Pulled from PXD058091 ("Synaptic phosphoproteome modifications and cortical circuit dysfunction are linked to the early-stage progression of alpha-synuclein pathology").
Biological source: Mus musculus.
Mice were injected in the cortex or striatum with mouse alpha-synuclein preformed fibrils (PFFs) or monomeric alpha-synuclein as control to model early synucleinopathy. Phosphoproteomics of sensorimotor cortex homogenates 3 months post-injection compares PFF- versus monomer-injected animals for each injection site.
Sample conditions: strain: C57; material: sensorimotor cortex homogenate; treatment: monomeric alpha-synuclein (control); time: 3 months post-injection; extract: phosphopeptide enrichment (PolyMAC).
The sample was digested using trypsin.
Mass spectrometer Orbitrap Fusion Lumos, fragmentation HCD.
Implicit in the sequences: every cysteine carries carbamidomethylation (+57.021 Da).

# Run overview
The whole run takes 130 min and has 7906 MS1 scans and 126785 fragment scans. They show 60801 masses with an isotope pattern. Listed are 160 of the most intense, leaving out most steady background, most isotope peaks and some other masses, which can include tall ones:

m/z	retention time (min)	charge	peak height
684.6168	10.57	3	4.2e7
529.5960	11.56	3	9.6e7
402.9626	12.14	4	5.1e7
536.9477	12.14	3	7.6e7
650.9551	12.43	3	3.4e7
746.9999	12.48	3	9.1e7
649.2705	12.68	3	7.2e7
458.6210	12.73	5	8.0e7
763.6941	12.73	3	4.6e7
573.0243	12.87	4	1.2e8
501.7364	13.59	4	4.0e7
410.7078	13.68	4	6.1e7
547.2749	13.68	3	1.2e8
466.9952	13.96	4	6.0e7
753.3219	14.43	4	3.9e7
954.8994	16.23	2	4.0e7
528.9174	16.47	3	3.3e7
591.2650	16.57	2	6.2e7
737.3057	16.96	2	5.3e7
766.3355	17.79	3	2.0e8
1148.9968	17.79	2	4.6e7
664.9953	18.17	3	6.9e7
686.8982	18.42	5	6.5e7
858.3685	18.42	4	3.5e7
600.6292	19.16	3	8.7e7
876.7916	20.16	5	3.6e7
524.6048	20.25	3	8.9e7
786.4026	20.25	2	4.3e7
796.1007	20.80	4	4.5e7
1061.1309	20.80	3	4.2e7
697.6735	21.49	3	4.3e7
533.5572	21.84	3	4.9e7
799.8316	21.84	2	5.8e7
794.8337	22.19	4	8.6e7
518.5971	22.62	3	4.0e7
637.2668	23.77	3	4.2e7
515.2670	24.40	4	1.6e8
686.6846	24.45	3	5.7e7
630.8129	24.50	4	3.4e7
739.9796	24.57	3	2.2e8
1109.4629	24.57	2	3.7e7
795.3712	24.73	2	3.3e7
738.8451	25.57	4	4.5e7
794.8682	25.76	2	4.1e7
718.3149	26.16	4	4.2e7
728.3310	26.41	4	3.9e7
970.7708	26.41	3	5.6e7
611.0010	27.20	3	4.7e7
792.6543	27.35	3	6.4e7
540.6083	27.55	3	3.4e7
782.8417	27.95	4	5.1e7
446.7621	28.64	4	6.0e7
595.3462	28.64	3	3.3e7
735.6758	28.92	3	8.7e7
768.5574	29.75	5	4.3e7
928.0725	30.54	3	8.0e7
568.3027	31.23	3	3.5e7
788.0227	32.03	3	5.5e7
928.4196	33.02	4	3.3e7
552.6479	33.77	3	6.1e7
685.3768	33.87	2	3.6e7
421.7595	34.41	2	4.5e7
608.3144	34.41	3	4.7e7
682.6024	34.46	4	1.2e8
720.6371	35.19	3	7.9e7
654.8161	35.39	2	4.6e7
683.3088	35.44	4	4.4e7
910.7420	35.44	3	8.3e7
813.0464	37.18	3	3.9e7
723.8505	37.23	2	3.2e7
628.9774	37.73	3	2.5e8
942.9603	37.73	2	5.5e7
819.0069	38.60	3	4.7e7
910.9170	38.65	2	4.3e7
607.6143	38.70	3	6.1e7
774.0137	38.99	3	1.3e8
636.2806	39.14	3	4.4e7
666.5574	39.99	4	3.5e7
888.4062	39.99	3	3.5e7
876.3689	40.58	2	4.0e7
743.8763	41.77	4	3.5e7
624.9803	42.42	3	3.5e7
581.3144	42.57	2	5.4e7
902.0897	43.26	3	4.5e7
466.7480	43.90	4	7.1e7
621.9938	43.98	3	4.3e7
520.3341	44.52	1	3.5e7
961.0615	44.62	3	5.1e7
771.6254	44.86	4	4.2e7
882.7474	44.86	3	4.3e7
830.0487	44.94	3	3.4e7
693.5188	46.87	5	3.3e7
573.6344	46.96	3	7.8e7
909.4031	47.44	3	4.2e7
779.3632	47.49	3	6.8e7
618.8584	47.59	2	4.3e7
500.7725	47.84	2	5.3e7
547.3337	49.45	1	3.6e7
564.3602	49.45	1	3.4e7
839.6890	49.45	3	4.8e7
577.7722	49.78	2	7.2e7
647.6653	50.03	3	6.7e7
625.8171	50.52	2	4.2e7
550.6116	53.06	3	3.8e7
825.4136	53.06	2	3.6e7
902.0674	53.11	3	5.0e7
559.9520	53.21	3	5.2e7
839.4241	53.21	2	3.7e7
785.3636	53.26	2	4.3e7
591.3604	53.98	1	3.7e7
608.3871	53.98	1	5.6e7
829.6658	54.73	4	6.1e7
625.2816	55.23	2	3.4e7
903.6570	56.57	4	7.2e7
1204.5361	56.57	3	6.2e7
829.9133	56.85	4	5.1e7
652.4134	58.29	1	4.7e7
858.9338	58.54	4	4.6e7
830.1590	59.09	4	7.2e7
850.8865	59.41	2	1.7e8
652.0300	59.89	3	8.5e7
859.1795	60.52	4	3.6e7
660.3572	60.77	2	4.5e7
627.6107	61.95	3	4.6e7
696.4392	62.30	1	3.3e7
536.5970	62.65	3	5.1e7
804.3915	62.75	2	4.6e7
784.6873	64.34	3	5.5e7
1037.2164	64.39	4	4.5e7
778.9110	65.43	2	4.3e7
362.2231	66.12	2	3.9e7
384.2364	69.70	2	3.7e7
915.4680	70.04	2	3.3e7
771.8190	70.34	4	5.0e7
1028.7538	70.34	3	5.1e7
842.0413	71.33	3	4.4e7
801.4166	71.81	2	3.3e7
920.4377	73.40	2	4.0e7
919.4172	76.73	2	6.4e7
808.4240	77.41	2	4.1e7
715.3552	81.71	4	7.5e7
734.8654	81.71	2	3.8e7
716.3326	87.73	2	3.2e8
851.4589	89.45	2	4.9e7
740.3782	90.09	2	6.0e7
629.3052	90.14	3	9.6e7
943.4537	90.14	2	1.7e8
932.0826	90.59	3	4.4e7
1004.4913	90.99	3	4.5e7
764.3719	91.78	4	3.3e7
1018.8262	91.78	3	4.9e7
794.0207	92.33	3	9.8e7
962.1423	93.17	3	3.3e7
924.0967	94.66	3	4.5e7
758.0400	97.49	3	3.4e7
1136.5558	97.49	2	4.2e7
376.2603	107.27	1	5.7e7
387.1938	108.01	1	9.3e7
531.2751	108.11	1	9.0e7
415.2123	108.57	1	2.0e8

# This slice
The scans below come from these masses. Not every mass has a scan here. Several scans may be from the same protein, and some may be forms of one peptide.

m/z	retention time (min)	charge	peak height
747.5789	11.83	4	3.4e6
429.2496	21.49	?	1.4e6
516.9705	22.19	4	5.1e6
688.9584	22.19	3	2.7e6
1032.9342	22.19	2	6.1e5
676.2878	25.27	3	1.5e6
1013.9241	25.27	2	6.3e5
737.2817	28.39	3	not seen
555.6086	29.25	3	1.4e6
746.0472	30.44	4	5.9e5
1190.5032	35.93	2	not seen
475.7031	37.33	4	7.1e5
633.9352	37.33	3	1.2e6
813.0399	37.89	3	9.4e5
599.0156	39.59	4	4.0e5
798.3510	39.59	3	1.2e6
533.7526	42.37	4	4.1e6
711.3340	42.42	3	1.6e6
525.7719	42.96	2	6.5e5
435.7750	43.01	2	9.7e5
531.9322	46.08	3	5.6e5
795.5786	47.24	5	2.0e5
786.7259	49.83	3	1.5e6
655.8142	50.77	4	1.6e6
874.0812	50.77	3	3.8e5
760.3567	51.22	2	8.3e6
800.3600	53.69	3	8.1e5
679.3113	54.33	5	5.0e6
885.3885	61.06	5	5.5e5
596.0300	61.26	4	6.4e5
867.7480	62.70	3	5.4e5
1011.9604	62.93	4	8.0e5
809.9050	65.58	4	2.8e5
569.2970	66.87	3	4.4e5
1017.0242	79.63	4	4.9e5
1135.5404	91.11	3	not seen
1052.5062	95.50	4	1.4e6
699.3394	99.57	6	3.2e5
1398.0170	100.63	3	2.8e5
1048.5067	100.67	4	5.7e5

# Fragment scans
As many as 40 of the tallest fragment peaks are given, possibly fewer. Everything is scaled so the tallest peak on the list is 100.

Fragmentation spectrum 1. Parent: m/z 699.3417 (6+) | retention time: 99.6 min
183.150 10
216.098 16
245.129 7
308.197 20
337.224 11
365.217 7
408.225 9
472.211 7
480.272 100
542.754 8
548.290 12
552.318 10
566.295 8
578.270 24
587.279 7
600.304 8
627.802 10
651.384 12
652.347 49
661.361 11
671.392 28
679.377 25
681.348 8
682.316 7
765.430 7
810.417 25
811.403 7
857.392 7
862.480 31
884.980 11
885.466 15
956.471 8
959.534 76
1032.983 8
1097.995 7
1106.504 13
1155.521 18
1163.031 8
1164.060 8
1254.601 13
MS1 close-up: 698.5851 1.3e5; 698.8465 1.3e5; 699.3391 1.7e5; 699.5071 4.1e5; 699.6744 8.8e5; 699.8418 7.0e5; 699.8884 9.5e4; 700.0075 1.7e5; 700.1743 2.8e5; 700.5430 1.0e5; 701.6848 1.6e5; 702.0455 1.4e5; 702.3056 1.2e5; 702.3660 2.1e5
Putative peptide: SQQQKPEEEAVSSSQS[Phospho]PTATEIPGPLGSGLMPPLPFFNK
Confidence: 0.50
Not ruled out: SQQQKPEEEAVSSS[Phospho]QSPTATEIPGPLGSGLMPPLPFFNK (0.10); SQQQKPEEEAVSS[Phospho]SQSPTATEIPGPLGSGLMPPLPFFNK (0.10); SQQQKPEEEAVSSSQSPT[Phospho]ATEIPGPLGSGLMPPLPFFNK (0.05)
Ions assigned (first sequence): 480.272 y8²⁺; 959.534 y8; 652.347 y5; 862.480 y7; 578.270 b10²⁺; 308.197 int(PPL); 1155.521 b10; 216.098 b2; 1254.601 b11; 1106.504 b21-H3PO4²⁺; 884.980 y17²⁺; 552.318 int(PPLPF); 627.802 b11²⁺; 408.225 y3; 1163.031 b22-H3PO4²⁺; 542.754 b9²⁺; 600.304 b5; 765.430 y6; 365.217 int(IPGP); 245.129 int(PF); 472.211 b4

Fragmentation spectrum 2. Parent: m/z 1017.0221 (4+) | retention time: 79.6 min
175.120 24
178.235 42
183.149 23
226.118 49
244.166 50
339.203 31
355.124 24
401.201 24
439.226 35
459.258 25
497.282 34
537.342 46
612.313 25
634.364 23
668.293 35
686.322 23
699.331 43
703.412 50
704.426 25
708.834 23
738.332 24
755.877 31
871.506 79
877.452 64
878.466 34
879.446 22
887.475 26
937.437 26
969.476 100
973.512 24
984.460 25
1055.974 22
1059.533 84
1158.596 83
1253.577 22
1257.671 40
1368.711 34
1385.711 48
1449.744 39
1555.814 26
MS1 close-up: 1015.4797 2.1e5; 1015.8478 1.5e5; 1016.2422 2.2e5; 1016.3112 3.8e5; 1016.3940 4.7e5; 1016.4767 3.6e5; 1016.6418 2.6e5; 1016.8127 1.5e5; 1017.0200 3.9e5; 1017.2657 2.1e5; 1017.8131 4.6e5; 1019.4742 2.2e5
Putative peptide: QDQSVQKEEELTLVVVPRPEGVGTESSTAPAPS[Phospho]PPVPK at M+2
Confidence: 0.45
Not ruled out: Q[Deamidated]DQSVQKEEELTLVVVPRPEGVGTESSTAPAPS[Phospho]PPVPK at M+1 (0.10)
Ions assigned (first sequence): 969.476 y9; 871.506 y9-H3PO4; 244.166 y2; 703.412 y7-H3PO4; 537.342 y5; 699.331 b12-H2O²⁺; 755.877 b13-H2O²⁺; 984.460 y20-NH3²⁺; 355.124 b3-NH3; 401.201 y7²⁺

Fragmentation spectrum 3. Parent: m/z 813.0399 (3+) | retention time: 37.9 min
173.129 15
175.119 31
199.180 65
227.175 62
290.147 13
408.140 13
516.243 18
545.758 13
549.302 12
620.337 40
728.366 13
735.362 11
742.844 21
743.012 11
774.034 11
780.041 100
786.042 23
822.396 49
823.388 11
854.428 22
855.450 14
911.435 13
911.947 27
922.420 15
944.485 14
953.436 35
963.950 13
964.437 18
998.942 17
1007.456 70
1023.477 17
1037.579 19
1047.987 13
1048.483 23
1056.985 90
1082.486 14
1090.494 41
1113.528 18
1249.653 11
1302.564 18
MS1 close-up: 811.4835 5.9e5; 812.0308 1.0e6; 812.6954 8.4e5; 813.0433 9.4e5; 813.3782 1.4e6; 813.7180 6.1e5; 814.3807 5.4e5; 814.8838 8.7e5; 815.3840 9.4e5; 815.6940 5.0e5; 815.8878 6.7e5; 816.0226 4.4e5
Putative peptide: ILVSSSRPQS[Phospho]PDHMSDASISSR
Confidence: 0.60
Not ruled out: ILVSS[Phospho]SRPQSPDHMSDASISSR (0.15); ILVSSS[Phospho]RPQSPDHMSDASISSR (0.15)
Ions assigned (first sequence): 1056.985 y20-H3PO4²⁺; 1007.456 y19-H3PO4²⁺; 199.180 a2; 227.175 b2; 822.396 y8; 1090.494 y10; 620.337 y6; 953.436 y9; 175.119 y1; 742.844 b13²⁺; 1037.579 b10-H3PO4; 1302.564 y12; 1113.528 y21-H3PO4²⁺; 549.302 y5; 735.362 y7; 1249.653 b12-H3PO4

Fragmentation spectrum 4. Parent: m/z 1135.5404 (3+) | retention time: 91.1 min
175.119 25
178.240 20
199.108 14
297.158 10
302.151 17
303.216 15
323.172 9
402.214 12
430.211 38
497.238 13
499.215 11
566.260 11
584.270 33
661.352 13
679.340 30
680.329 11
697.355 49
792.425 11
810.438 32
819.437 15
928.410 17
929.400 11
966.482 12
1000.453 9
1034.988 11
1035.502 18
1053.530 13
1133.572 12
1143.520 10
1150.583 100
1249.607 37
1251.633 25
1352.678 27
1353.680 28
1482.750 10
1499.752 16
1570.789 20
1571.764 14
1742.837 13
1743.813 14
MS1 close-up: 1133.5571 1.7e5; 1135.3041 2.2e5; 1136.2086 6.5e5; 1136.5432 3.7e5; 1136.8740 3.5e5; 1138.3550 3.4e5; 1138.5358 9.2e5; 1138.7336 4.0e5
Putative peptide: AGPPAGGSS[Phospho]THLGFVGPASPAHHGRPDGTELAYR
Confidence: 0.15
Not ruled out: AGPPAGGS[Phospho]STHLGFVGPASPAHHGRPDGTELAYR (0.15); AGPPAGGSSTHLGFVGPAS[Phospho]PAHHGRPDGTELAYR (0.15); AGPPAGGSST[Phospho]HLGFVGPASPAHHGRPDGTELAYR (0.10)
Ions assigned (first sequence): 1249.607 b27-H3PO4²⁺; 1353.680 y12-H2O; 175.119 y1; 1035.502 y20-H2O²⁺; 966.482 y18²⁺; 323.172 b4

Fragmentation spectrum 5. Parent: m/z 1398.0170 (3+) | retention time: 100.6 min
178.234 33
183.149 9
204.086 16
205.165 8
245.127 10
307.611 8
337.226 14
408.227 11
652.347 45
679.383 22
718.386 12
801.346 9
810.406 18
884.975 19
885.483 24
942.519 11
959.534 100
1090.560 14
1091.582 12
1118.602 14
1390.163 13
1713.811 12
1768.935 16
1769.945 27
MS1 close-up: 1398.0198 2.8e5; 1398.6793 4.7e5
Putative peptide: SQQQKPEEEAVSSSQS[Phospho]PTATEIPGPLGSGLMPPLPFFNK at M+1
Confidence: 0.25
Not ruled out: SQQQKPEEEAVS[Phospho]SSQSPTATEIPGPLGSGLMPPLPFFNK at M+1 (0.05); S[Phospho]QQQKPEEEAVSSSQSPTATEIPGPLGSGLMPPLPFFNK at M+1 (0.05); SQQQKPEEEAVSS[Phospho]SQSPTATEIPGPLGSGLMPPLPFFNK at M+1 (0.05)
Ions assigned (first sequence): 959.534 y8; 652.347 y5; 1769.945 y17 M+1; 885.483 y17²⁺ M+1; 884.975 y17²⁺; 1768.935 y17; 1090.560 y9; 1713.811 b33²⁺; 408.227 y3; 942.519 y8-NH3; 245.127 int(PF)

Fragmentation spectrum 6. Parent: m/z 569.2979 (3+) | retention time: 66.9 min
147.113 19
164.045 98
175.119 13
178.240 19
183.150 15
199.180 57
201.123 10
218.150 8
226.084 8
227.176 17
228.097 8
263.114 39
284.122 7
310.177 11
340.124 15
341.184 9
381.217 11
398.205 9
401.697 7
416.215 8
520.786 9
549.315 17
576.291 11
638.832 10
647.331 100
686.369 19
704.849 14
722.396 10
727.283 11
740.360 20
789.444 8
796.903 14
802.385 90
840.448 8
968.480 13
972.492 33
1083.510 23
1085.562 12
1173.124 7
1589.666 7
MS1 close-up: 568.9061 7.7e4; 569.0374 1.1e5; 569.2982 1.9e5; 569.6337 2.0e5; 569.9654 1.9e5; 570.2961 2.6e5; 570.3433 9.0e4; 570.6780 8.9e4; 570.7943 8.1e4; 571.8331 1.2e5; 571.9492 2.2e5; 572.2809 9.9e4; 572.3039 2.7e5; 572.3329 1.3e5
Putative peptide: ILADPLDQMKAEAYK
Confidence: 0.99
Ions assigned: 647.331 y11²⁺; 199.180 a2; 1083.510 y9; 740.360 y13²⁺; 147.113 y1; 227.176 b2; 796.903 y14²⁺; 704.849 y12²⁺; 968.480 y8; 310.177 y2; 381.217 y3; 284.122 int(ADP)

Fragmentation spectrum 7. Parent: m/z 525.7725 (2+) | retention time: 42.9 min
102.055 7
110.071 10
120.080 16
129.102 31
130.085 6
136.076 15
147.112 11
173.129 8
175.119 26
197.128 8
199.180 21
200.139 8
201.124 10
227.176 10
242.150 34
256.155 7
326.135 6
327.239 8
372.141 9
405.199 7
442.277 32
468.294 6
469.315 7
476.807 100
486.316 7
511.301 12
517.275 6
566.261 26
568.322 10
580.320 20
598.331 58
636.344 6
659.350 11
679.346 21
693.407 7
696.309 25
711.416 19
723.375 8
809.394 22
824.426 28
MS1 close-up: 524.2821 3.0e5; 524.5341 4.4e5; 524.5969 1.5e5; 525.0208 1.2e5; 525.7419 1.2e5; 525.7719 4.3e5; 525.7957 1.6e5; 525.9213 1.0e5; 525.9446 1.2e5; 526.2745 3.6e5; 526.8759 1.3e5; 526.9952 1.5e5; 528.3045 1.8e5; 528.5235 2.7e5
Putative peptide: AGLLSS[Phospho]PVAR
Confidence: 0.99
Ions assigned: 598.331 y6-H3PO4; 242.150 b3; 442.277 y4; 175.119 y1; 696.309 y6; 809.394 y7; 711.416 y7-H3PO4; 511.301 y5-H3PO4; 405.199 y7²⁺; 256.155 y5-H3PO4²⁺

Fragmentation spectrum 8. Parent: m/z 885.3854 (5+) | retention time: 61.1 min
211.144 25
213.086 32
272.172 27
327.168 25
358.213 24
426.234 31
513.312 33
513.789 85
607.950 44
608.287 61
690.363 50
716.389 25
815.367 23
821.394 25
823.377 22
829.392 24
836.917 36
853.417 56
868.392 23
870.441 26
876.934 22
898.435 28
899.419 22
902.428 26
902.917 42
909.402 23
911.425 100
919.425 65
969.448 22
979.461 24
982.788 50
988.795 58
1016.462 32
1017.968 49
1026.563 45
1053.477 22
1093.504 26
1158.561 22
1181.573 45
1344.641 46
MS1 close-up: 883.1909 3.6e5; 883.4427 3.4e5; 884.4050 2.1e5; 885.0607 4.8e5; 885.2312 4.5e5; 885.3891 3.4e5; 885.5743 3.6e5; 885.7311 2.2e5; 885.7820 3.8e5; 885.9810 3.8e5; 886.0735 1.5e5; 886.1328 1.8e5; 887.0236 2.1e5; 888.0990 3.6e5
Putative peptide: unknown

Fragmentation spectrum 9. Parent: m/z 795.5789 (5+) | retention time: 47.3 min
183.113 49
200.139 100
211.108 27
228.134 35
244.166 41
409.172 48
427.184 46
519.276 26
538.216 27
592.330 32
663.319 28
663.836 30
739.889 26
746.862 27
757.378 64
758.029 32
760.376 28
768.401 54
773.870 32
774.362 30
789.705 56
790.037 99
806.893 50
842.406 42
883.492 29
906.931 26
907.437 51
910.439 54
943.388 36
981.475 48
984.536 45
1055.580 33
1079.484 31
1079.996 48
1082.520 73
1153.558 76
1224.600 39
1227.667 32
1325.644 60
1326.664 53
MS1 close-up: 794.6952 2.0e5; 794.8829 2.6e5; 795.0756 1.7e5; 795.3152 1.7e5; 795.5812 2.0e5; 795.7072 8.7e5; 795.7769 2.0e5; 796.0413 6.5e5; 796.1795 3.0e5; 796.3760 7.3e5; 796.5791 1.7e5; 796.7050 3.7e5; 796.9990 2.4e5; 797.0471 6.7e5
Putative peptide: KANSTQEPSQQPASSGASPLSASEGPES[Phospho]PGSSRPSVAGLR
Confidence: 0.55
Ions assigned: 200.139 b2; 768.401 y16-H3PO4²⁺; 183.113 b2-NH3; 592.330 y12²⁺; 739.889 y15-H3PO4²⁺

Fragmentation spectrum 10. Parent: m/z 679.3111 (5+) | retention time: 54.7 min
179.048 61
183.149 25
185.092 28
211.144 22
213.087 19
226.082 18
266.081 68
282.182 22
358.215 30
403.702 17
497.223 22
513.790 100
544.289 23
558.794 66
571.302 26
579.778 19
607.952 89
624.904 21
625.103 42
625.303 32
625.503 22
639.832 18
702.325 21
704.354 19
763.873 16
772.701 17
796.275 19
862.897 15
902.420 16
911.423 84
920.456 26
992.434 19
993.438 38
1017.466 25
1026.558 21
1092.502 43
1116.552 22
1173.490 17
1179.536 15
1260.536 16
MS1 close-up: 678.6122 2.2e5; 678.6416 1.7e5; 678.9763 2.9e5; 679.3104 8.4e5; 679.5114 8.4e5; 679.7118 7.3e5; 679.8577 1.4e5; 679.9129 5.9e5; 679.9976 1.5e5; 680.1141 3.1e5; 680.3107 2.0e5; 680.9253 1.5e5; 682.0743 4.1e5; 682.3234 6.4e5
Putative peptide: SSS[Phospho]PTSHWKPLAPDPSDDEHDPVDSISRPR
Confidence: 0.45
Not ruled out: S[Phospho]SSPTSHWKPLAPDPSDDEHDPVDSISRPR (0.15); SS[Phospho]SPTSHWKPLAPDPSDDEHDPVDSISRPR (0.15); SSSPTS[Phospho]HWKPLAPDPSDDEHDPVDSISRPR (0.10)
Ions assigned (first sequence): 513.790 y9²⁺; 607.952 y16³⁺; 911.423 y16²⁺; 358.215 y6²⁺; 571.302 y10²⁺; 1017.466 y18²⁺; 282.182 int(PLA); 702.325 y19³⁺; 704.354 y12²⁺; 639.832 y11²⁺; 902.420 y16-H2O²⁺; 862.897 y15²⁺

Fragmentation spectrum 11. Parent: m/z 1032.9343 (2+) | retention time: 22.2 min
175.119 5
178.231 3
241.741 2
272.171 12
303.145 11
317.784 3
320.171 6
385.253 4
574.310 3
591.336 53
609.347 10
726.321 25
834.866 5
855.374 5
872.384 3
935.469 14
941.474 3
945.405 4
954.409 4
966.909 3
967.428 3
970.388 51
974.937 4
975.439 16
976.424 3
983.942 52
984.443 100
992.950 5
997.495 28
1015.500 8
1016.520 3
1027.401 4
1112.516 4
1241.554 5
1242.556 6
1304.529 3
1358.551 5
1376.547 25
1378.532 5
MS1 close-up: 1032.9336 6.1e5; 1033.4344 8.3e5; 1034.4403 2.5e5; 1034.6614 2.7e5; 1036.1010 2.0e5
Putative peptide: YRYQDEDGPHDHS[Phospho]LPR
Confidence: 0.99
Ions assigned: 984.443 p-H3PO4²⁺ M+1; 591.336 y5-H3PO4; 983.942 p-H3PO4²⁺; 970.388 b7; 997.495 y9-H3PO4; 1376.547 b11; 726.321 b5; 272.171 y2; 303.145 b2-NH3; 320.171 b2; 1242.556 y11-H3PO4 M+1; 175.119 y1; 1241.554 y11-H3PO4; 1112.516 y10-H3PO4; 385.253 y3; 1027.401 b8

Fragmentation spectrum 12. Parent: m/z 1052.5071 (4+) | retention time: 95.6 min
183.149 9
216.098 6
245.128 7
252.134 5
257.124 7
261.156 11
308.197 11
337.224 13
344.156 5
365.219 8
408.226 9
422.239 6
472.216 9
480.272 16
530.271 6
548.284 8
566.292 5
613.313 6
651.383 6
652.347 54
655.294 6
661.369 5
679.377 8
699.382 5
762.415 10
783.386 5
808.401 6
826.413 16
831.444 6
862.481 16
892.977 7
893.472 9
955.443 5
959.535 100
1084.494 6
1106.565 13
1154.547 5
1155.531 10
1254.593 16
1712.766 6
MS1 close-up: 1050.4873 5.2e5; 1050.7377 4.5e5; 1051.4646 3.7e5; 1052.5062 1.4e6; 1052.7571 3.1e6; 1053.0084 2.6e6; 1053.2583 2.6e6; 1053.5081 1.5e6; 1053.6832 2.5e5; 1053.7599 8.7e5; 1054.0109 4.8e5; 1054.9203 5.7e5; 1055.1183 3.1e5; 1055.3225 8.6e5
Putative peptide: SQQQKPEEEAVSSSQS[Phospho]PTATEIPGPLGSGLM[Oxidation]PPLPFFNK
Confidence: 0.45
Not ruled out: SQQQKPEEEAVSSS[Phospho]QSPTATEIPGPLGSGLM[Oxidation]PPLPFFNK (0.15); SQQQKPEEEAVSS[Phospho]SQSPTATEIPGPLGSGLM[Oxidation]PPLPFFNK (0.15); SQQQKPEEEAVS[Phospho]SSQSPTATEIPGPLGSGLM[Oxidation]PPLPFFNK (0.05)
Ions assigned (first sequence): 959.535 y8; 652.347 y5; 480.272 y8²⁺; 862.481 y7; 826.413 b7; 1254.593 b11; 1106.565 y9; 308.197 int(PPL); 261.156 y2; 1155.531 b10; 408.226 y3; 893.472 y17²⁺ M+1; 472.216 b4; 365.219 int(IPGP); 245.128 int(PF); 892.977 y17²⁺; 257.124 int(QQ); 1712.766 b16-H3PO4; 422.239 int(PGPLG); 655.294 int(PEEEAV); 216.098 b2; 1084.494 b9; 808.401 b7-H2O; 252.134 int(PGP); 344.156 b3; 699.382 int(PPLPFF); 955.443 b8

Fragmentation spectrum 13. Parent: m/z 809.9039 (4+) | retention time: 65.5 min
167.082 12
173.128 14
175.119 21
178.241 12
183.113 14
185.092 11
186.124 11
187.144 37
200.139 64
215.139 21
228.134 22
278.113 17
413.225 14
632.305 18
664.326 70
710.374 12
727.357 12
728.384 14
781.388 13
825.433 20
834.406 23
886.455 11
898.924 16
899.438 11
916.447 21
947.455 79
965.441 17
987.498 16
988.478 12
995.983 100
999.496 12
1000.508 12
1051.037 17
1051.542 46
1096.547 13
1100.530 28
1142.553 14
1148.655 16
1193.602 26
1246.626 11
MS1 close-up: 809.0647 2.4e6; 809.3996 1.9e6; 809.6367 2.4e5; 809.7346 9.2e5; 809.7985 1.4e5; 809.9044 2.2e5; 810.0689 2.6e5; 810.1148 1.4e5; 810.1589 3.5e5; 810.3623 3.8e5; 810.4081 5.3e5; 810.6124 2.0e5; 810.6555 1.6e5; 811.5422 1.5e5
Putative peptide: KKLS[Phospho]PPSISIDPPESQGPRPPCSPGVCLR
Confidence: 0.70
Not ruled out: KKLSPPS[Phospho]ISIDPPESQGPRPPCSPGVCLR (0.10); KKLSPPSIS[Phospho]IDPPESQGPRPPCSPGVCLR (0.05)
Ions assigned (first sequence): 995.983 y18²⁺; 947.455 y17²⁺; 664.326 y18³⁺; 834.406 y15²⁺; 175.119 y1; 1148.655 b11-H3PO4; 898.924 y16²⁺; 1142.553 y10; 1096.547 b20²⁺; 167.082 int(PS-H2O); 1000.508 b9-H2O; 185.092 int(PS); 1246.626 b11

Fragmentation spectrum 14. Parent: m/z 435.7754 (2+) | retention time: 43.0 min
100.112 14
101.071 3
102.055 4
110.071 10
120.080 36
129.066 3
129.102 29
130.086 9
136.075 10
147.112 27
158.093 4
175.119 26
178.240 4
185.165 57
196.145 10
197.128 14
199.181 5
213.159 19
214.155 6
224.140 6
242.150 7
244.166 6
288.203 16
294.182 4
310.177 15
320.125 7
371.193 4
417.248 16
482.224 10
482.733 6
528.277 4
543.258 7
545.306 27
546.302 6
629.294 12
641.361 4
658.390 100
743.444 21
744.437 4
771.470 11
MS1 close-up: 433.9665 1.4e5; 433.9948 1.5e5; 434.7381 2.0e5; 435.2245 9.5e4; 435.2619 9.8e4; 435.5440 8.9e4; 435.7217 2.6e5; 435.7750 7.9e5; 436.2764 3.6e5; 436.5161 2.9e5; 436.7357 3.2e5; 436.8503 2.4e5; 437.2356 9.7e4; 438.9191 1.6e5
Putative peptide: VILQELR
Confidence: 0.98
Ions assigned: 658.390 y5; 185.165 a2; 545.306 y4; 175.119 y1; 213.159 b2; 288.203 y2; 417.248 y3; 771.470 y6; 242.150 int(LQ); 214.155 int(LQ-CO); 102.055 imm. E; 641.361 y5-NH3; 371.193 int(LQE); 528.277 y4-NH3; 158.093 y1-NH3; 101.071 imm. Q

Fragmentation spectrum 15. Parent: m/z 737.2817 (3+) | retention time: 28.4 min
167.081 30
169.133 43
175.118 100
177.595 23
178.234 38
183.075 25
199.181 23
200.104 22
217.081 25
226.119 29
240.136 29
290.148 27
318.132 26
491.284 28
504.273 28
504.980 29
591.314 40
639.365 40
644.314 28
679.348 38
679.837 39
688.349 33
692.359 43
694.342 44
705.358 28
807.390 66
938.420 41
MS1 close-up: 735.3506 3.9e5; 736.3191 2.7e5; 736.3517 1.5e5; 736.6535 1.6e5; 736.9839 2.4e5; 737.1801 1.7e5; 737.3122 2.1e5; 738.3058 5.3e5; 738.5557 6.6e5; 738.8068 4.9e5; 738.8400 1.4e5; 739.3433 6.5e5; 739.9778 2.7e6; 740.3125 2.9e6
Putative peptide: AQS[Phospho]NGSGN[Deamidated]GSDSEMDTSSLER
Confidence: 0.35
Not ruled out: AQS[Phospho]N[Deamidated]GSGNGSDSEMDTSSLER (0.30); AQSNGSGNGS[Phospho]DSEMDTSSLER at M+1 (0.05); AQS[Phospho]NGSGNGSDSEMDTSSLER at M+1 (0.05)
Ions assigned (first sequence): 175.118 y1; 807.390 y7; 692.359 y6; 938.420 y8; 591.314 y5; 504.273 y4; 183.075 b2-NH3; 200.104 b2

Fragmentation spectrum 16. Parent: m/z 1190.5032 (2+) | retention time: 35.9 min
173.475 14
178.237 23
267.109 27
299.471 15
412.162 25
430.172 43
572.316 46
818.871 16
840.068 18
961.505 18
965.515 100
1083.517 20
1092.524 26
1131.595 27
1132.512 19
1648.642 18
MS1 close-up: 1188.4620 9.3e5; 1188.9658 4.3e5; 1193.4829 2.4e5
Putative peptide: EHYPVSSPSS[Phospho]PS[Phospho]PPAQPGGVSR
Confidence: 0.30
Not ruled out: EHYPVSS[Phospho]PSSPS[Phospho]PPAQPGGVSR (0.30); EHYPVS[Phospho]SPSSPS[Phospho]PPAQPGGVSR (0.10); EHYPVSSPS[Phospho]SPS[Phospho]PPAQPGGVSR (0.10)
Ions assigned (first sequence): 965.515 y10; 572.316 y6; 430.172 b3; 1131.595 y12-H3PO4; 267.109 b2; 412.162 b3-H2O; 1132.512 y11

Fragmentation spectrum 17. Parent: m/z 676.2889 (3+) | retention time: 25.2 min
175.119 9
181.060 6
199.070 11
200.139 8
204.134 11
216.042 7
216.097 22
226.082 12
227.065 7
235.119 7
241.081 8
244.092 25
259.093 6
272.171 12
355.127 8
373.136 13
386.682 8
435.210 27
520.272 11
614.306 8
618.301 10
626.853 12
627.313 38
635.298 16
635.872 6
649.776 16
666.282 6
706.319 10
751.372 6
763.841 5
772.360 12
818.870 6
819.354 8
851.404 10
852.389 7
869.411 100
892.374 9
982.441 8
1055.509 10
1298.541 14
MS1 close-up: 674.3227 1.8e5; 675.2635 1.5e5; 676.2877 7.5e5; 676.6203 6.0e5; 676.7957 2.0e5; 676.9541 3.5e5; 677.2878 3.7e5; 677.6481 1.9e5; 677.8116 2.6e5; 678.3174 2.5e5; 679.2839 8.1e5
Putative peptide: NEEENIY[Phospho]SVPHDSTQGK
Confidence: 0.99
Ions assigned: 869.411 y8; 435.210 y8²⁺; 244.092 b2; 216.097 a2; 635.298 y6; 649.776 y11²⁺; 1298.541 y11; 373.136 b3; 772.360 y7; 226.082 b2-H2O; 520.272 y5; 204.134 y2; 706.319 y12²⁺; 1055.509 y10; 851.404 y8-H2O; 892.374 y15²⁺; 241.081 int(EE-H2O); 386.682 y7²⁺; 819.354 y14-NH3²⁺; 355.127 b3-H2O; 227.065 b2-NH3; 216.042 imm. Y(ph); 852.389 y8-NH3; 235.119 int(PH); 259.093 int(EE); 666.282 int(PHDSTQ)

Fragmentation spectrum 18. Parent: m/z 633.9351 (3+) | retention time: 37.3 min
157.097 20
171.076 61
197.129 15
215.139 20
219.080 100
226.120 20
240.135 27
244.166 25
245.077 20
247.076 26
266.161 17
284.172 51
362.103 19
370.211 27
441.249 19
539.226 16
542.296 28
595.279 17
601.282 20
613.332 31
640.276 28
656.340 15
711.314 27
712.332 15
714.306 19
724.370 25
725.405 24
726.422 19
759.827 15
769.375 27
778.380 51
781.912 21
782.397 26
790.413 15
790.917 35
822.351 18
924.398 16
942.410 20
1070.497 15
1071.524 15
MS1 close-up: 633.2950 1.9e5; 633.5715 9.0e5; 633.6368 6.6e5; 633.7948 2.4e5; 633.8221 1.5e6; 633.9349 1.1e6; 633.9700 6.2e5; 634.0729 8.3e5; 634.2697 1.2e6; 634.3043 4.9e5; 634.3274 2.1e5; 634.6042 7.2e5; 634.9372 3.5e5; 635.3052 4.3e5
Putative peptide: DMDELKKEVS[Phospho]MDDHK
Confidence: 0.90
Ions assigned: 219.080 a2; 284.172 y2; 778.380 y13-H3PO4²⁺; 640.276 y10-NH3²⁺; 247.076 b2; 942.410 y8-H3PO4; 601.282 p-H3PO4³⁺; 362.103 b3; 714.306 b6-H2O; 266.161 y2-H2O; 1070.497 y9-H3PO4; 759.827 b13-H3PO4²⁺; 656.340 y11-H3PO4²⁺

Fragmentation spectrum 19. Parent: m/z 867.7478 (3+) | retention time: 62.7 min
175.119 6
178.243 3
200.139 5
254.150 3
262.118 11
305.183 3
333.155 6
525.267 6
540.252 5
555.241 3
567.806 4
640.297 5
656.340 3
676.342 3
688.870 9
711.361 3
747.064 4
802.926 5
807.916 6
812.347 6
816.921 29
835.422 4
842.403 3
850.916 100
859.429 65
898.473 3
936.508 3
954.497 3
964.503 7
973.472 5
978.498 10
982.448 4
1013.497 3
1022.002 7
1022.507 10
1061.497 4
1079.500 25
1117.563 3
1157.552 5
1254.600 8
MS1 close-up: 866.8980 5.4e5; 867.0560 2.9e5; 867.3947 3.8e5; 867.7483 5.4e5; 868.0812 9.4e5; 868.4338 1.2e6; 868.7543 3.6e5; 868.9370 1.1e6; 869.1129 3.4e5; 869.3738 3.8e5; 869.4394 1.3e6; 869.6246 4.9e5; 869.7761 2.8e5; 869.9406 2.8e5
Putative peptide: FNAKPGVIDS[Phospho]KGDIPGLGDDGYGTK
Confidence: 0.90
Ions assigned: 1079.500 y11; 262.118 b2; 1022.507 y21-H3PO4²⁺ M+1; 1022.002 y21-H3PO4²⁺; 525.267 y5; 812.347 y8; 333.155 b3; 640.297 y6; 540.252 y11²⁺; 973.472 y20-H3PO4²⁺; 982.448 y10; 1061.497 y11-H2O; 656.340 b13-H3PO4²⁺; 254.150 int(PGV); 555.241 int(PGLGDD); 305.183 y3

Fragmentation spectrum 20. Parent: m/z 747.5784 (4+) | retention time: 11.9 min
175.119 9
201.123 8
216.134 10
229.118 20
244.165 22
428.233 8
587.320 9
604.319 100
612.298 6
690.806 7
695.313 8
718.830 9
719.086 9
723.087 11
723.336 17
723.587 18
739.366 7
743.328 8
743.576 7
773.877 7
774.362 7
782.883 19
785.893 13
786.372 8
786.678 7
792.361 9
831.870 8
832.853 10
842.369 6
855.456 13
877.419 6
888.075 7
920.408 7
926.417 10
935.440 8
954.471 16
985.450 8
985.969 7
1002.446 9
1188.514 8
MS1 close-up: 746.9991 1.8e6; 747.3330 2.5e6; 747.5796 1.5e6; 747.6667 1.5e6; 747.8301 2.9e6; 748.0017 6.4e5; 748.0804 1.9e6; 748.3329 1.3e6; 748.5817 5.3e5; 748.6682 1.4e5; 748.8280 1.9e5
Putative peptide: IDASKNEEDEGHSNSS[Phospho]PRHTEAAAAQR
Confidence: 0.80
Not ruled out: IDASKNEEDEGHSNS[Phospho]SPRHTEAAAAQR (0.05)
Ions assigned (first sequence): 604.319 y11²⁺; 229.118 b2; 782.883 y15-H3PO4²⁺; 723.587 p-H3PO4⁴⁺ M+2; 723.336 p-H3PO4⁴⁺ M+1; 954.471 y9; 723.087 p-H3PO4⁴⁺; 216.134 int(SK); 587.320 y6; 175.119 y1; 1002.446 b9; 743.328 p-NH3⁴⁺; 1188.514 b11; 428.233 y4-NH3; 831.870 y15²⁺; 201.123 a2; 743.576 p-NH3⁴⁺ M+1; 739.366 y14-H3PO4²⁺; 920.408 y25³⁺; 612.298 b6-NH3

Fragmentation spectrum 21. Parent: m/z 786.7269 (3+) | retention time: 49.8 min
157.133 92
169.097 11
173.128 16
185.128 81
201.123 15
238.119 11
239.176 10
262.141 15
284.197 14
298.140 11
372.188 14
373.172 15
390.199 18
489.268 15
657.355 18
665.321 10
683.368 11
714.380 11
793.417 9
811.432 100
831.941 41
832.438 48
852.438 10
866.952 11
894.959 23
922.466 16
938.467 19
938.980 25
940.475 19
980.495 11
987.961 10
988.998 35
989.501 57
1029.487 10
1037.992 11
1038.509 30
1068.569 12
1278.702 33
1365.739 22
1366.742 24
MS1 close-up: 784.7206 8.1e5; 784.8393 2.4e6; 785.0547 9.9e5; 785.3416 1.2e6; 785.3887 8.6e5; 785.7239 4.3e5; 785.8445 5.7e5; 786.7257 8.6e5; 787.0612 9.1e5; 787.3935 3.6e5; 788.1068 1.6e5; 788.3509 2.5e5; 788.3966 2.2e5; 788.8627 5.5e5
Putative peptide: ALVTSGS[Phospho]PAESPLKEPGPAVQDK
Confidence: 0.98
Ions assigned: 811.432 y8; 157.133 a2; 185.128 b2; 989.501 y20-H3PO4²⁺ M+1; 832.438 y16²⁺ M+1; 831.941 y16²⁺; 988.998 y20-H3PO4²⁺; 1278.702 y12; 1366.742 y13 M+1; 894.959 y18-H3PO4²⁺; 1365.739 y13; 940.475 y9; 390.199 y3; 657.355 y6; 922.466 y9-H2O; 173.128 int(VT-CO); 262.141 y2; 201.123 int(VT); 373.172 y3-NH3; 489.268 y4; 284.197 b3; 372.188 y3-H2O; 1068.569 y10; 298.140 int(PAE); 714.380 y7; 683.368 y13²⁺; 1037.992 y20²⁺; 169.097 int(PA); 793.417 y8-H2O

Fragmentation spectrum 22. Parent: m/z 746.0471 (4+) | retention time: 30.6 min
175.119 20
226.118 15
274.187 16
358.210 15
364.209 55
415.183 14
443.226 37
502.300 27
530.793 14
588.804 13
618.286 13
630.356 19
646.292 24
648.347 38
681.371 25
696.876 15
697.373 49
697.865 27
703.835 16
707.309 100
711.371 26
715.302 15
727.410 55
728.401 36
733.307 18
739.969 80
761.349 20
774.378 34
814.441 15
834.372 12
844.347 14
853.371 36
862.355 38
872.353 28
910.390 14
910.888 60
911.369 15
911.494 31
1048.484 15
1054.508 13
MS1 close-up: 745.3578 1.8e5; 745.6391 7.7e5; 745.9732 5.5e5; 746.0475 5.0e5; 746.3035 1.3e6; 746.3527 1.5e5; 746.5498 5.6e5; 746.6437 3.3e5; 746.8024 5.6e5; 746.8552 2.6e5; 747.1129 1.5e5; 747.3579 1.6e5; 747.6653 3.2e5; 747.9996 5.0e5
Putative peptide: SRDESASETS[Phospho]T[Phospho]PSEHS[Phospho]AAPSPQVEVR
Confidence: 0.20
Not ruled out: SRDESASETST[Phospho]PS[Phospho]EHS[Phospho]AAPSPQVEVR (0.20); SRDESASETS[Phospho]T[Phospho]PS[Phospho]EHSAAPSPQVEVR (0.10); SRDESASETS[Phospho]TPS[Phospho]EHS[Phospho]AAPSPQVEVR (0.05)
Ions assigned (first sequence): 727.410 y6; 364.209 y6²⁺; 862.355 b8; 911.494 y8; 502.300 y4; 175.119 y1; 630.356 y5; 733.307 b7; 274.187 y2; 814.441 y7; 715.302 b7-H2O; 844.347 b8-H2O

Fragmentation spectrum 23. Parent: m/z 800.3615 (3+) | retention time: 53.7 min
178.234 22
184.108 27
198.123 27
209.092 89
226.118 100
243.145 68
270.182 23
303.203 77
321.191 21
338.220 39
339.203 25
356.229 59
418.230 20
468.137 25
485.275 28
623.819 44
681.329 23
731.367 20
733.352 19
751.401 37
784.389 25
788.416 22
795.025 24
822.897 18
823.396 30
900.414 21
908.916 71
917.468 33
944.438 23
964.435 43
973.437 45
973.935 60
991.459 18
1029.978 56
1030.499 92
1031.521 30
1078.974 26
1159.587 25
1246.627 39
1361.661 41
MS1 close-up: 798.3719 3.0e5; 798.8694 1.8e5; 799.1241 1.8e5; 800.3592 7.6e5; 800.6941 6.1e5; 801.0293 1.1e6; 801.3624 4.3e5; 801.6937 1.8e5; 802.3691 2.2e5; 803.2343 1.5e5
Putative peptide: NKLEGDS[Phospho]DVDSELEDRVDGVK
Confidence: 0.99
Ions assigned: 226.118 b2-NH3; 303.203 y3; 908.916 y17-H3PO4²⁺; 243.145 b2; 973.935 y18-H3PO4²⁺ M+1; 356.229 b3; 1029.978 y19-H3PO4²⁺; 973.437 y18-H3PO4²⁺; 623.819 y11²⁺; 1361.661 y12; 1246.627 y11; 338.220 b3-H2O; 917.468 y8; 823.396 y15-H3PO4²⁺ M+1; 485.275 b4; 1078.974 y19²⁺; 339.203 b3-NH3; 1159.587 y10; 681.329 y12²⁺; 788.416 y7; 418.230 y4; 822.897 y15-H3PO4²⁺

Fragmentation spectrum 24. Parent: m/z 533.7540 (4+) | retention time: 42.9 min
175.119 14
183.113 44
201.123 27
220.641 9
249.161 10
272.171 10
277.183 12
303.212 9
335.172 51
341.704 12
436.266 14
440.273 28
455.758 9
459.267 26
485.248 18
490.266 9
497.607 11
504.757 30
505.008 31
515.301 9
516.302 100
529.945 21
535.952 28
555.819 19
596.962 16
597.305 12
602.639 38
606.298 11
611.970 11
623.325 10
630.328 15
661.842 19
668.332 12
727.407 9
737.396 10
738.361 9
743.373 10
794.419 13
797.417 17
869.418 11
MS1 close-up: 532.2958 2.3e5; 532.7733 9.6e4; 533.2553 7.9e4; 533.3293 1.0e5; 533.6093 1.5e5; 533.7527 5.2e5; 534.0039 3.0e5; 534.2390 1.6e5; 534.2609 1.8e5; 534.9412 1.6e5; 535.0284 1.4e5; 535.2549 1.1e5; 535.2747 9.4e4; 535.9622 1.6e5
Putative peptide: EVSMDDHKLS[Phospho]LDELHRK
Confidence: 0.65
Not ruled out: EVS[Phospho]MDDHKLSLDELHRK (0.30)
Ions assigned (first sequence): 440.273 y3; 201.123 a2; 797.417 y6; 794.419 y13-H3PO4²⁺; 668.332 y16³⁺; 277.183 y4²⁺; 341.704 y5²⁺; 220.641 y3²⁺; 303.212 y2; 490.266 y8-H3PO4²⁺; 455.758 y7²⁺

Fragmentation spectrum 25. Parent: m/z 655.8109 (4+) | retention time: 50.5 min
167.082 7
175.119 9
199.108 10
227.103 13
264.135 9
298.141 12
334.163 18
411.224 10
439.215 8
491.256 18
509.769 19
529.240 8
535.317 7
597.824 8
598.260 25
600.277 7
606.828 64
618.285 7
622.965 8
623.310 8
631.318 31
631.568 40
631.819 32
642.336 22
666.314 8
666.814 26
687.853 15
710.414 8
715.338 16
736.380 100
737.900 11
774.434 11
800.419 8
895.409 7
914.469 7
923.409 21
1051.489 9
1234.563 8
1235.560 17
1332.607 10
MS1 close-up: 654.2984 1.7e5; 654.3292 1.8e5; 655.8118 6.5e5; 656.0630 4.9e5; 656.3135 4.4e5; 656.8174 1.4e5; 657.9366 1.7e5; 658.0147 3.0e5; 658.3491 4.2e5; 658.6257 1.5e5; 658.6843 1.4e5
Putative peptide: REQDS[Phospho]PPMKPGALDAIREETGSR
Confidence: 0.90
Ions assigned: 736.380 y14²⁺; 631.568 p-H3PO4⁴⁺ M+1; 631.819 p-H3PO4⁴⁺ M+2; 631.318 p-H3PO4⁴⁺; 598.260 b5-H3PO4; 642.336 y18³⁺; 923.409 b8-H3PO4; 509.769 y9²⁺; 491.256 y14³⁺; 687.853 y13²⁺; 175.119 y1; 800.419 y15²⁺; 529.240 b4; 914.469 y17²⁺

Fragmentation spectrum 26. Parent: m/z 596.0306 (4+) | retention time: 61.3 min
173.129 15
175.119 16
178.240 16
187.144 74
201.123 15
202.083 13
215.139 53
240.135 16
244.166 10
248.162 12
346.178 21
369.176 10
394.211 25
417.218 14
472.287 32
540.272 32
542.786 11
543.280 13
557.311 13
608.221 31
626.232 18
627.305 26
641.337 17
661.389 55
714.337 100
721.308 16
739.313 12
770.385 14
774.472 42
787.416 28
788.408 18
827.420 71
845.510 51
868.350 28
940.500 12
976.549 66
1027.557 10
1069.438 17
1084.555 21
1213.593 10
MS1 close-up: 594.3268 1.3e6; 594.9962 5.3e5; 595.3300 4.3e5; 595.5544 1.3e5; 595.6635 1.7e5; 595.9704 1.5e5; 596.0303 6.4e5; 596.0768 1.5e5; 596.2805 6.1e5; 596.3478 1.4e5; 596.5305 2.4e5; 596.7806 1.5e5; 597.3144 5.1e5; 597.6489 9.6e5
Putative peptide: RSS[Phospho]AGSLESNVEGSIISSPHMR
Confidence: 0.50
Not ruled out: RS[Phospho]SAGSLESNVEGSIISSPHMR (0.45)
Ions assigned (first sequence): 714.337 y6; 827.420 y7; 540.272 y4; 608.221 b6-H2O; 868.350 b8; 627.305 y5; 1084.555 y10; 626.232 b6; 1069.438 b10; 641.337 b7-H3PO4; 721.308 b14²⁺; 175.119 y1; 201.123 int(SL); 173.129 int(SL-CO); 770.385 b8-H3PO4; 202.083 int(SN); 739.313 b7; 940.500 y8; 542.786 y10²⁺; 1213.593 y11
Looks chimeric with: TLMALGSVAVTK [z=2] - 215.139 b2; 248.162 y2; 346.178 b3; 417.218 b4; 661.389 y7; 774.472 y8; 845.510 y9; 976.549 y10

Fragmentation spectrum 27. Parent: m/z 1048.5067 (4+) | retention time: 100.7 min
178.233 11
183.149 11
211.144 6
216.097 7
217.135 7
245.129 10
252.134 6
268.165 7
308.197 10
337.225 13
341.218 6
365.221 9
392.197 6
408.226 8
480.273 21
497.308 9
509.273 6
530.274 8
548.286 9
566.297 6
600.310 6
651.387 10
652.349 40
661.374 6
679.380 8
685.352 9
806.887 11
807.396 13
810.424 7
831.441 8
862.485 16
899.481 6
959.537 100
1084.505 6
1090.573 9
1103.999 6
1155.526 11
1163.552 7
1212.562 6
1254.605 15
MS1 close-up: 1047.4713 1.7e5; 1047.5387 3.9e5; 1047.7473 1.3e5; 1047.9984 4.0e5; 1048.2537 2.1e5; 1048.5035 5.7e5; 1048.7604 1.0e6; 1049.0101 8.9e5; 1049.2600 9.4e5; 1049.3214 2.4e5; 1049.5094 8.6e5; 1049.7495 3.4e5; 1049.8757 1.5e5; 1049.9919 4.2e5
Putative peptide: SQQQKPEEEAVSSSQS[Phospho]PTATEIPGPLGSGLMPPLPFFNK
Confidence: 0.45
Not ruled out: SQQQKPEEEAVSSS[Phospho]QSPTATEIPGPLGSGLMPPLPFFNK (0.10); SQQQKPEEEAVSS[Phospho]SQSPTATEIPGPLGSGLMPPLPFFNK (0.10); SQQQKPEEEAVSSSQSPTATEIPGPLGS[Phospho]GLMPPLPFFNK (0.10)
Ions assigned (first sequence): 959.537 y8; 652.349 y5; 480.273 y8²⁺; 862.485 y7; 1254.605 b11; 183.149 int(IP-CO); 1155.526 b10; 245.129 int(PF); 308.197 int(PPL); 1090.573 y9; 365.221 int(IPGP); 408.226 y3; 217.135 int(PF-CO); 216.097 b2; 268.165 int(IPG); 600.310 b5; 1084.505 b9; 252.134 int(PGP); 211.144 int(IP); 392.197 int(PFF); 509.273 int(PGPLGS)

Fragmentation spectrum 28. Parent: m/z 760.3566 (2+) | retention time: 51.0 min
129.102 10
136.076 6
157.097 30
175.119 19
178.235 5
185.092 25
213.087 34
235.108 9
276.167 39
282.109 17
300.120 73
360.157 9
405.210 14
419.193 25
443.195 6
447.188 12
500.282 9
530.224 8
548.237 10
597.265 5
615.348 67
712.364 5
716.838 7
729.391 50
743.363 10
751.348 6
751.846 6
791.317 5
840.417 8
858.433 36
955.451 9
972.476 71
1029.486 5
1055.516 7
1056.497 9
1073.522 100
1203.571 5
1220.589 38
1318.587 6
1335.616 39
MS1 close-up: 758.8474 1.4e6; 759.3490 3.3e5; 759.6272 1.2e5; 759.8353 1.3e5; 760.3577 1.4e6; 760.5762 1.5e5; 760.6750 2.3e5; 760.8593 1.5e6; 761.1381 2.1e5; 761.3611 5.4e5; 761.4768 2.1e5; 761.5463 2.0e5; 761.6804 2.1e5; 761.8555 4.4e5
Putative peptide: SPDFTNENPLETR
Confidence: 0.99
Ions assigned: 1073.522 y9; 300.120 b3; 972.476 y8; 615.348 y5; 729.391 y6; 276.167 y2; 1335.616 y11; 1220.589 y10; 858.433 y7; 213.087 int(PD); 157.097 a2; 185.092 b2; 419.193 a4; 175.119 y1; 282.109 b3-H2O; 405.210 y3; 447.188 b4; 548.237 b5; 500.282 y4-H2O; 955.451 y8-NH3; 360.157 int(PDF); 1056.497 y9-NH3; 840.417 y7-H2O; 530.224 b5-H2O; 716.838 y12²⁺; 1055.516 y9-H2O; 751.846 p-NH3²⁺; 751.348 p-H2O²⁺; 1318.587 y11-NH3; 1203.571 y10-NH3; 712.364 y6-NH3; 791.317 b7

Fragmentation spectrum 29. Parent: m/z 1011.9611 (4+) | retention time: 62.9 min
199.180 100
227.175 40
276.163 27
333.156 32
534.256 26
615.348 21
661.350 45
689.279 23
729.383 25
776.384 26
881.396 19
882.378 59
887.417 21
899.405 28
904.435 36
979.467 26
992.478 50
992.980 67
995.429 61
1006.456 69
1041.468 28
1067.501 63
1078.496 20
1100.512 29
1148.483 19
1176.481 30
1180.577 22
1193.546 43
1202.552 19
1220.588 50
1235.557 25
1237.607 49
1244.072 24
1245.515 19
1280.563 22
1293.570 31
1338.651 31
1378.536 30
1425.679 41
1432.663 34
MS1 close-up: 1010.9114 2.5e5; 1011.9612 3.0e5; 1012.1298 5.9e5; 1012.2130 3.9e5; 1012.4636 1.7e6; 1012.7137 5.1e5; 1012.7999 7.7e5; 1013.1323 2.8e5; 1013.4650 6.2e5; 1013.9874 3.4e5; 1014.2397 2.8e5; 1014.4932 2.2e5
Putative peptide: IISANGCKVDNSSLTGESEPQTRS[Phospho]PDFTNENPLETR at M+1
Confidence: 0.80
Not ruled out: IISANGCKVDNSSLTGESEPQT[Phospho]RSPDFTNENPLETR at M+1 (0.10)
Ions assigned (first sequence): 199.180 a2; 992.980 y17-H3PO4²⁺ M+1; 992.478 y17-H3PO4²⁺; 1220.588 y10; 1193.546 y21-H3PO4²⁺; 227.175 b2; 1432.663 y12; 1100.512 y19-H3PO4²⁺; 1041.468 y17²⁺; 276.163 y2; 729.383 y6; 1244.072 y22-H3PO4²⁺; 615.348 y5

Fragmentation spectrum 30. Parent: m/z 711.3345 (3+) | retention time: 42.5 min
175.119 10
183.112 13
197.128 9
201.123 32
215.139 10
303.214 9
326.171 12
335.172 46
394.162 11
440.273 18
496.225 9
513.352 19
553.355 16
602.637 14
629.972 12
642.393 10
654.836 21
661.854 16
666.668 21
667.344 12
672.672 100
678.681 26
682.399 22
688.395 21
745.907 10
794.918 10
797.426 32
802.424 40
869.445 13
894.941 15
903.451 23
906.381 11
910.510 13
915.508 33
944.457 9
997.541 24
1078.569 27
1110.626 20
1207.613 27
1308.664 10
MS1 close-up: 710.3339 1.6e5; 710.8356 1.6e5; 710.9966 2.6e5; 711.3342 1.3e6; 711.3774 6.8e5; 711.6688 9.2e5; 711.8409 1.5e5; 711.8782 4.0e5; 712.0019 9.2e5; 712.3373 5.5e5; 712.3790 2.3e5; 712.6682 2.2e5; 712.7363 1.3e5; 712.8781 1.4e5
Putative peptide: EVS[Phospho]MDDHKLSLDELHRK
Confidence: 0.99
Ions assigned: 797.426 y6; 201.123 a2; 997.541 y8; 903.451 y15-H3PO4²⁺; 682.399 y5; 688.395 y11²⁺; 1110.626 y9; 440.273 y3; 553.355 y4; 910.510 y7; 906.381 b15-H2O²⁺; 745.907 y12²⁺; 303.214 y2; 944.457 b16-H3PO4²⁺
Looks chimeric with: ITEYLCEPLRK [z=2] - 215.139 b2; 513.352 y4; 642.393 y5; 802.424 y6; 915.508 y7; 1078.569 y8; 1207.613 y9; 1308.664 y10

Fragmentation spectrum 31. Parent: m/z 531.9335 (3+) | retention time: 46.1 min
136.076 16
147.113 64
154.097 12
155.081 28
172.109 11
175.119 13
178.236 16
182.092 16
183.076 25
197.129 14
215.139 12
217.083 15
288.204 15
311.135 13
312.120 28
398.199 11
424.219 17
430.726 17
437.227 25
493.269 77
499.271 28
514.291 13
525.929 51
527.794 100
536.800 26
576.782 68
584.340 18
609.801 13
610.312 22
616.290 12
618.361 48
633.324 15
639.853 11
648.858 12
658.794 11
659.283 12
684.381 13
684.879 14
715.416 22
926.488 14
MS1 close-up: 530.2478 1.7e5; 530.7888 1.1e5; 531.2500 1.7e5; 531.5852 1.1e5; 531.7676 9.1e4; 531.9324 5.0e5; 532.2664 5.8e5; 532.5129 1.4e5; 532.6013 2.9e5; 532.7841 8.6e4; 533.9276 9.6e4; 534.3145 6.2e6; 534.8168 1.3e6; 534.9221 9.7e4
Putative peptide: QAELPNRS[Phospho]PGFGIK
Confidence: 0.90
Ions assigned: 527.794 y10-H3PO4²⁺; 576.782 y10²⁺; 147.113 y1; 525.929 p-H2O³⁺; 618.361 y6; 155.081 int(PG); 499.271 p-H3PO4³⁺; 312.120 b3-NH3; 183.076 b2-NH3; 584.340 y11-H3PO4²⁺; 424.219 b4-H2O; 182.092 b2-H2O; 633.324 y11²⁺; 684.879 y13-H3PO4²⁺ M+1; 311.135 b3-H2O; 684.381 y13-H3PO4²⁺; 648.858 y12-H3PO4²⁺; 659.283 b12-NH3²⁺; 172.109 a2; 658.794 b12-H2O²⁺

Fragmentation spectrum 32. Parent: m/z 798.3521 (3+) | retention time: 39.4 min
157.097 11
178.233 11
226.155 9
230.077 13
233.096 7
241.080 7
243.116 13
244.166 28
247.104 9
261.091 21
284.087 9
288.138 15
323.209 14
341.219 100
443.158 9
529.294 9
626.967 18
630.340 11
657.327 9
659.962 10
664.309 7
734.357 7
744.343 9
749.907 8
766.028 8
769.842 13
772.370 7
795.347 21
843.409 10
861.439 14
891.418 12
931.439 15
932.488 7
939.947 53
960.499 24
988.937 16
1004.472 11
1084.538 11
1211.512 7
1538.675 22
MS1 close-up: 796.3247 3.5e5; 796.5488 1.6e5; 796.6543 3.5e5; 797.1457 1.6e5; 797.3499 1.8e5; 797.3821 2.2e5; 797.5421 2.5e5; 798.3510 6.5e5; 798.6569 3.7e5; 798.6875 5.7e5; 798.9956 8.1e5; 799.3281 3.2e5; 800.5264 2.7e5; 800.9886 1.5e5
Putative peptide: GVMEPPERDMS[Phospho]PSKDNMAPPK
Confidence: 0.90
Ions assigned: 341.219 y3; 939.947 y17-H3PO4²⁺; 244.166 y2; 261.091 int(ME); 988.937 y17²⁺; 288.138 b3; 323.209 y3-H2O; 230.077 int(DN); 891.418 y16-H3PO4²⁺; 1084.538 y10; 1004.472 y18-H3PO4²⁺; 157.097 b2; 226.155 y2-H2O; 233.096 int(ME-CO); 772.370 y7; 1211.512 b11-H3PO4

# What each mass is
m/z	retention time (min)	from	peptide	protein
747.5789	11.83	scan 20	IDASKNEEDEGHSNSS[Phospho]PRHTEAAAAQR (site uncertain)	Hnrnpd
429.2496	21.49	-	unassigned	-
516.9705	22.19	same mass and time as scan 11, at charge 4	YRYQDEDGPHDHS[Phospho]LPR	Dlg2
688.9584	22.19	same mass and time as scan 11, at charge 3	YRYQDEDGPHDHS[Phospho]LPR	Dlg2
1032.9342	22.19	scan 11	YRYQDEDGPHDHS[Phospho]LPR	Dlg2
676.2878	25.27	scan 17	NEEENIY[Phospho]SVPHDSTQGK	Arhgap35
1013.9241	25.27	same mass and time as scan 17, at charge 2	NEEENIY[Phospho]SVPHDSTQGK	Arhgap35
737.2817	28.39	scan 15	AQS[Phospho]NGSGN[Deamidated]GSDSEMDTSSLER (only a guess)	Arhgap35, if the peptide is right
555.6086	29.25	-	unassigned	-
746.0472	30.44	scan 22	SRDESASETS[Phospho]T[Phospho]PSEHS[Phospho]AAPSPQVEVR (only a guess)	Myo18a, if the peptide is right
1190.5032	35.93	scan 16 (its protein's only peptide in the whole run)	EHYPVSSPSS[Phospho]PS[Phospho]PPAQPGGVSR (site uncertain)	Ankrd17 (rests on one peptide)
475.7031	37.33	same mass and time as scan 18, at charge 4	DMDELKKEVS[Phospho]MDDHK	Atp1a1
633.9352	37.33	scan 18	DMDELKKEVS[Phospho]MDDHK	Atp1a1
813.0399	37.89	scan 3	ILVSSSRPQS[Phospho]PDHMSDASISSR (site uncertain)	Cracdl
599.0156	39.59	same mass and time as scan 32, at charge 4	GVMEPPERDMS[Phospho]PSKDNMAPPK	Cracdl
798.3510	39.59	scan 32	GVMEPPERDMS[Phospho]PSKDNMAPPK	Cracdl
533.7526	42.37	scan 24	EVSMDDHKLS[Phospho]LDELHRK (site uncertain)	Atp1a1
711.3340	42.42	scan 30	EVS[Phospho]MDDHKLSLDELHRK	Atp1a1
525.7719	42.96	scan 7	AGLLSS[Phospho]PVAR	Cacna1g
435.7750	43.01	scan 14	VILQELR	Ube2v1 (or a close relative)
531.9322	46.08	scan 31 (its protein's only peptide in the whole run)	QAELPNRS[Phospho]PGFGIK	Prpf40b (rests on one peptide)
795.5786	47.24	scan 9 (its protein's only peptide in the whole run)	KANSTQEPSQQPASSGASPLSASEGPES[Phospho]PGSSRPSVAGLR (uncertain)	Pdlim5, if the peptide is right (rests on one peptide)
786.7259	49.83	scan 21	ALVTSGS[Phospho]PAESPLKEPGPAVQDK	Cracdl
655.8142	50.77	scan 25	REQDS[Phospho]PPMKPGALDAIREETGSR	Rtn1
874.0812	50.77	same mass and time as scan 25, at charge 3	REQDS[Phospho]PPMKPGALDAIREETGSR	Rtn1
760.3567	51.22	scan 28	SPDFTNENPLETR	Atp1a1
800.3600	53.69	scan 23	NKLEGDS[Phospho]DVDSELEDRVDGVK	Myo18a
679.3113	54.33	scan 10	SSS[Phospho]PTSHWKPLAPDPSDDEHDPVDSISRPR (only a guess)	Myo18a, if the peptide is right
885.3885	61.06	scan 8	unassigned	-
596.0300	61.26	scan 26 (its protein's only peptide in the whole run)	RSS[Phospho]AGSLESNVEGSIISSPHMR (site uncertain)	Iqsec1 (rests on one peptide)
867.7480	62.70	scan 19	FNAKPGVIDS[Phospho]KGDIPGLGDDGYGTK	Dlg2
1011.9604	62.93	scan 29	IISANGCKVDNSSLTGESEPQTRS[Phospho]PDFTNENPLETR at M+1 (site uncertain)	Atp1a1
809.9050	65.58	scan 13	KKLS[Phospho]PPSISIDPPESQGPRPPCSPGVCLR (site uncertain)	Cacna1g
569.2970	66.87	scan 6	ILADPLDQMKAEAYK	Rtn1
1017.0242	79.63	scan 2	QDQSVQKEEELTLVVVPRPEGVGTESSTAPAPS[Phospho]PPVPK at M+2 (only a guess)	Cracdl, if the peptide is right
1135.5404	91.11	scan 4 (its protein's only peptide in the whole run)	AGPPAGGSS[Phospho]THLGFVGPASPAHHGRPDGTELAYR (only a guess)	Nuclear pore-associated protein 1-like (Q8CDH3), if the peptide is right (rests on one peptide)
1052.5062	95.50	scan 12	SQQQKPEEEAVSSSQS[Phospho]PTATEIPGPLGSGLM[Oxidation]PPLPFFNK (only a guess)	Rtn1, if the peptide is right
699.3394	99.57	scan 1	SQQQKPEEEAVSSSQS[Phospho]PTATEIPGPLGSGLMPPLPFFNK (uncertain)	Rtn1, if the peptide is right
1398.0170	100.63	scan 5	SQQQKPEEEAVSSSQS[Phospho]PTATEIPGPLGSGLMPPLPFFNK at M+1 (only a guess)	Rtn1, if the peptide is right
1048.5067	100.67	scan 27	SQQQKPEEEAVSSSQS[Phospho]PTATEIPGPLGSGLMPPLPFFNK (only a guess)	Rtn1, if the peptide is right

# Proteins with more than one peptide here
- Scans 3, 21 and 32: 3 peptides of Capping protein inhibiting regulator of actin like (Cracdl, E9Q3M9). These scans cover residues 180-201, 455-475 and 724-746 of its 1175 residues. Scan 2 may belong here too.
- Scans 6 and 25: 2 peptides of Reticulon-1 (Rtn1, Q8K0T0). These scans cover residues 181-195 and 483-505 of its 780 residues. Scans 1, 5, 12 and 27 may belong here too.
- Scans 7 and 13: 2 peptides of Voltage-dependent T-type calcium channel subunit alpha (Cacna1g, Q5SUF7). These scans cover residues 462-471 and 2308-2336 of its 2381 residues.
- Scans 11 and 19: 2 peptides of Disks large homolog 2 (Dlg2, Q91XM9). These scans cover residues 16-31 and 615-639 of its 852 residues.
- Scans 18, 24, 28, 29 and 30: 4 peptides of Sodium/potassium-transporting ATPase subunit alpha-1 (Atp1a1, Q8VDN2). These scans cover residues 31-54 and 205-240 of its 1023 residues.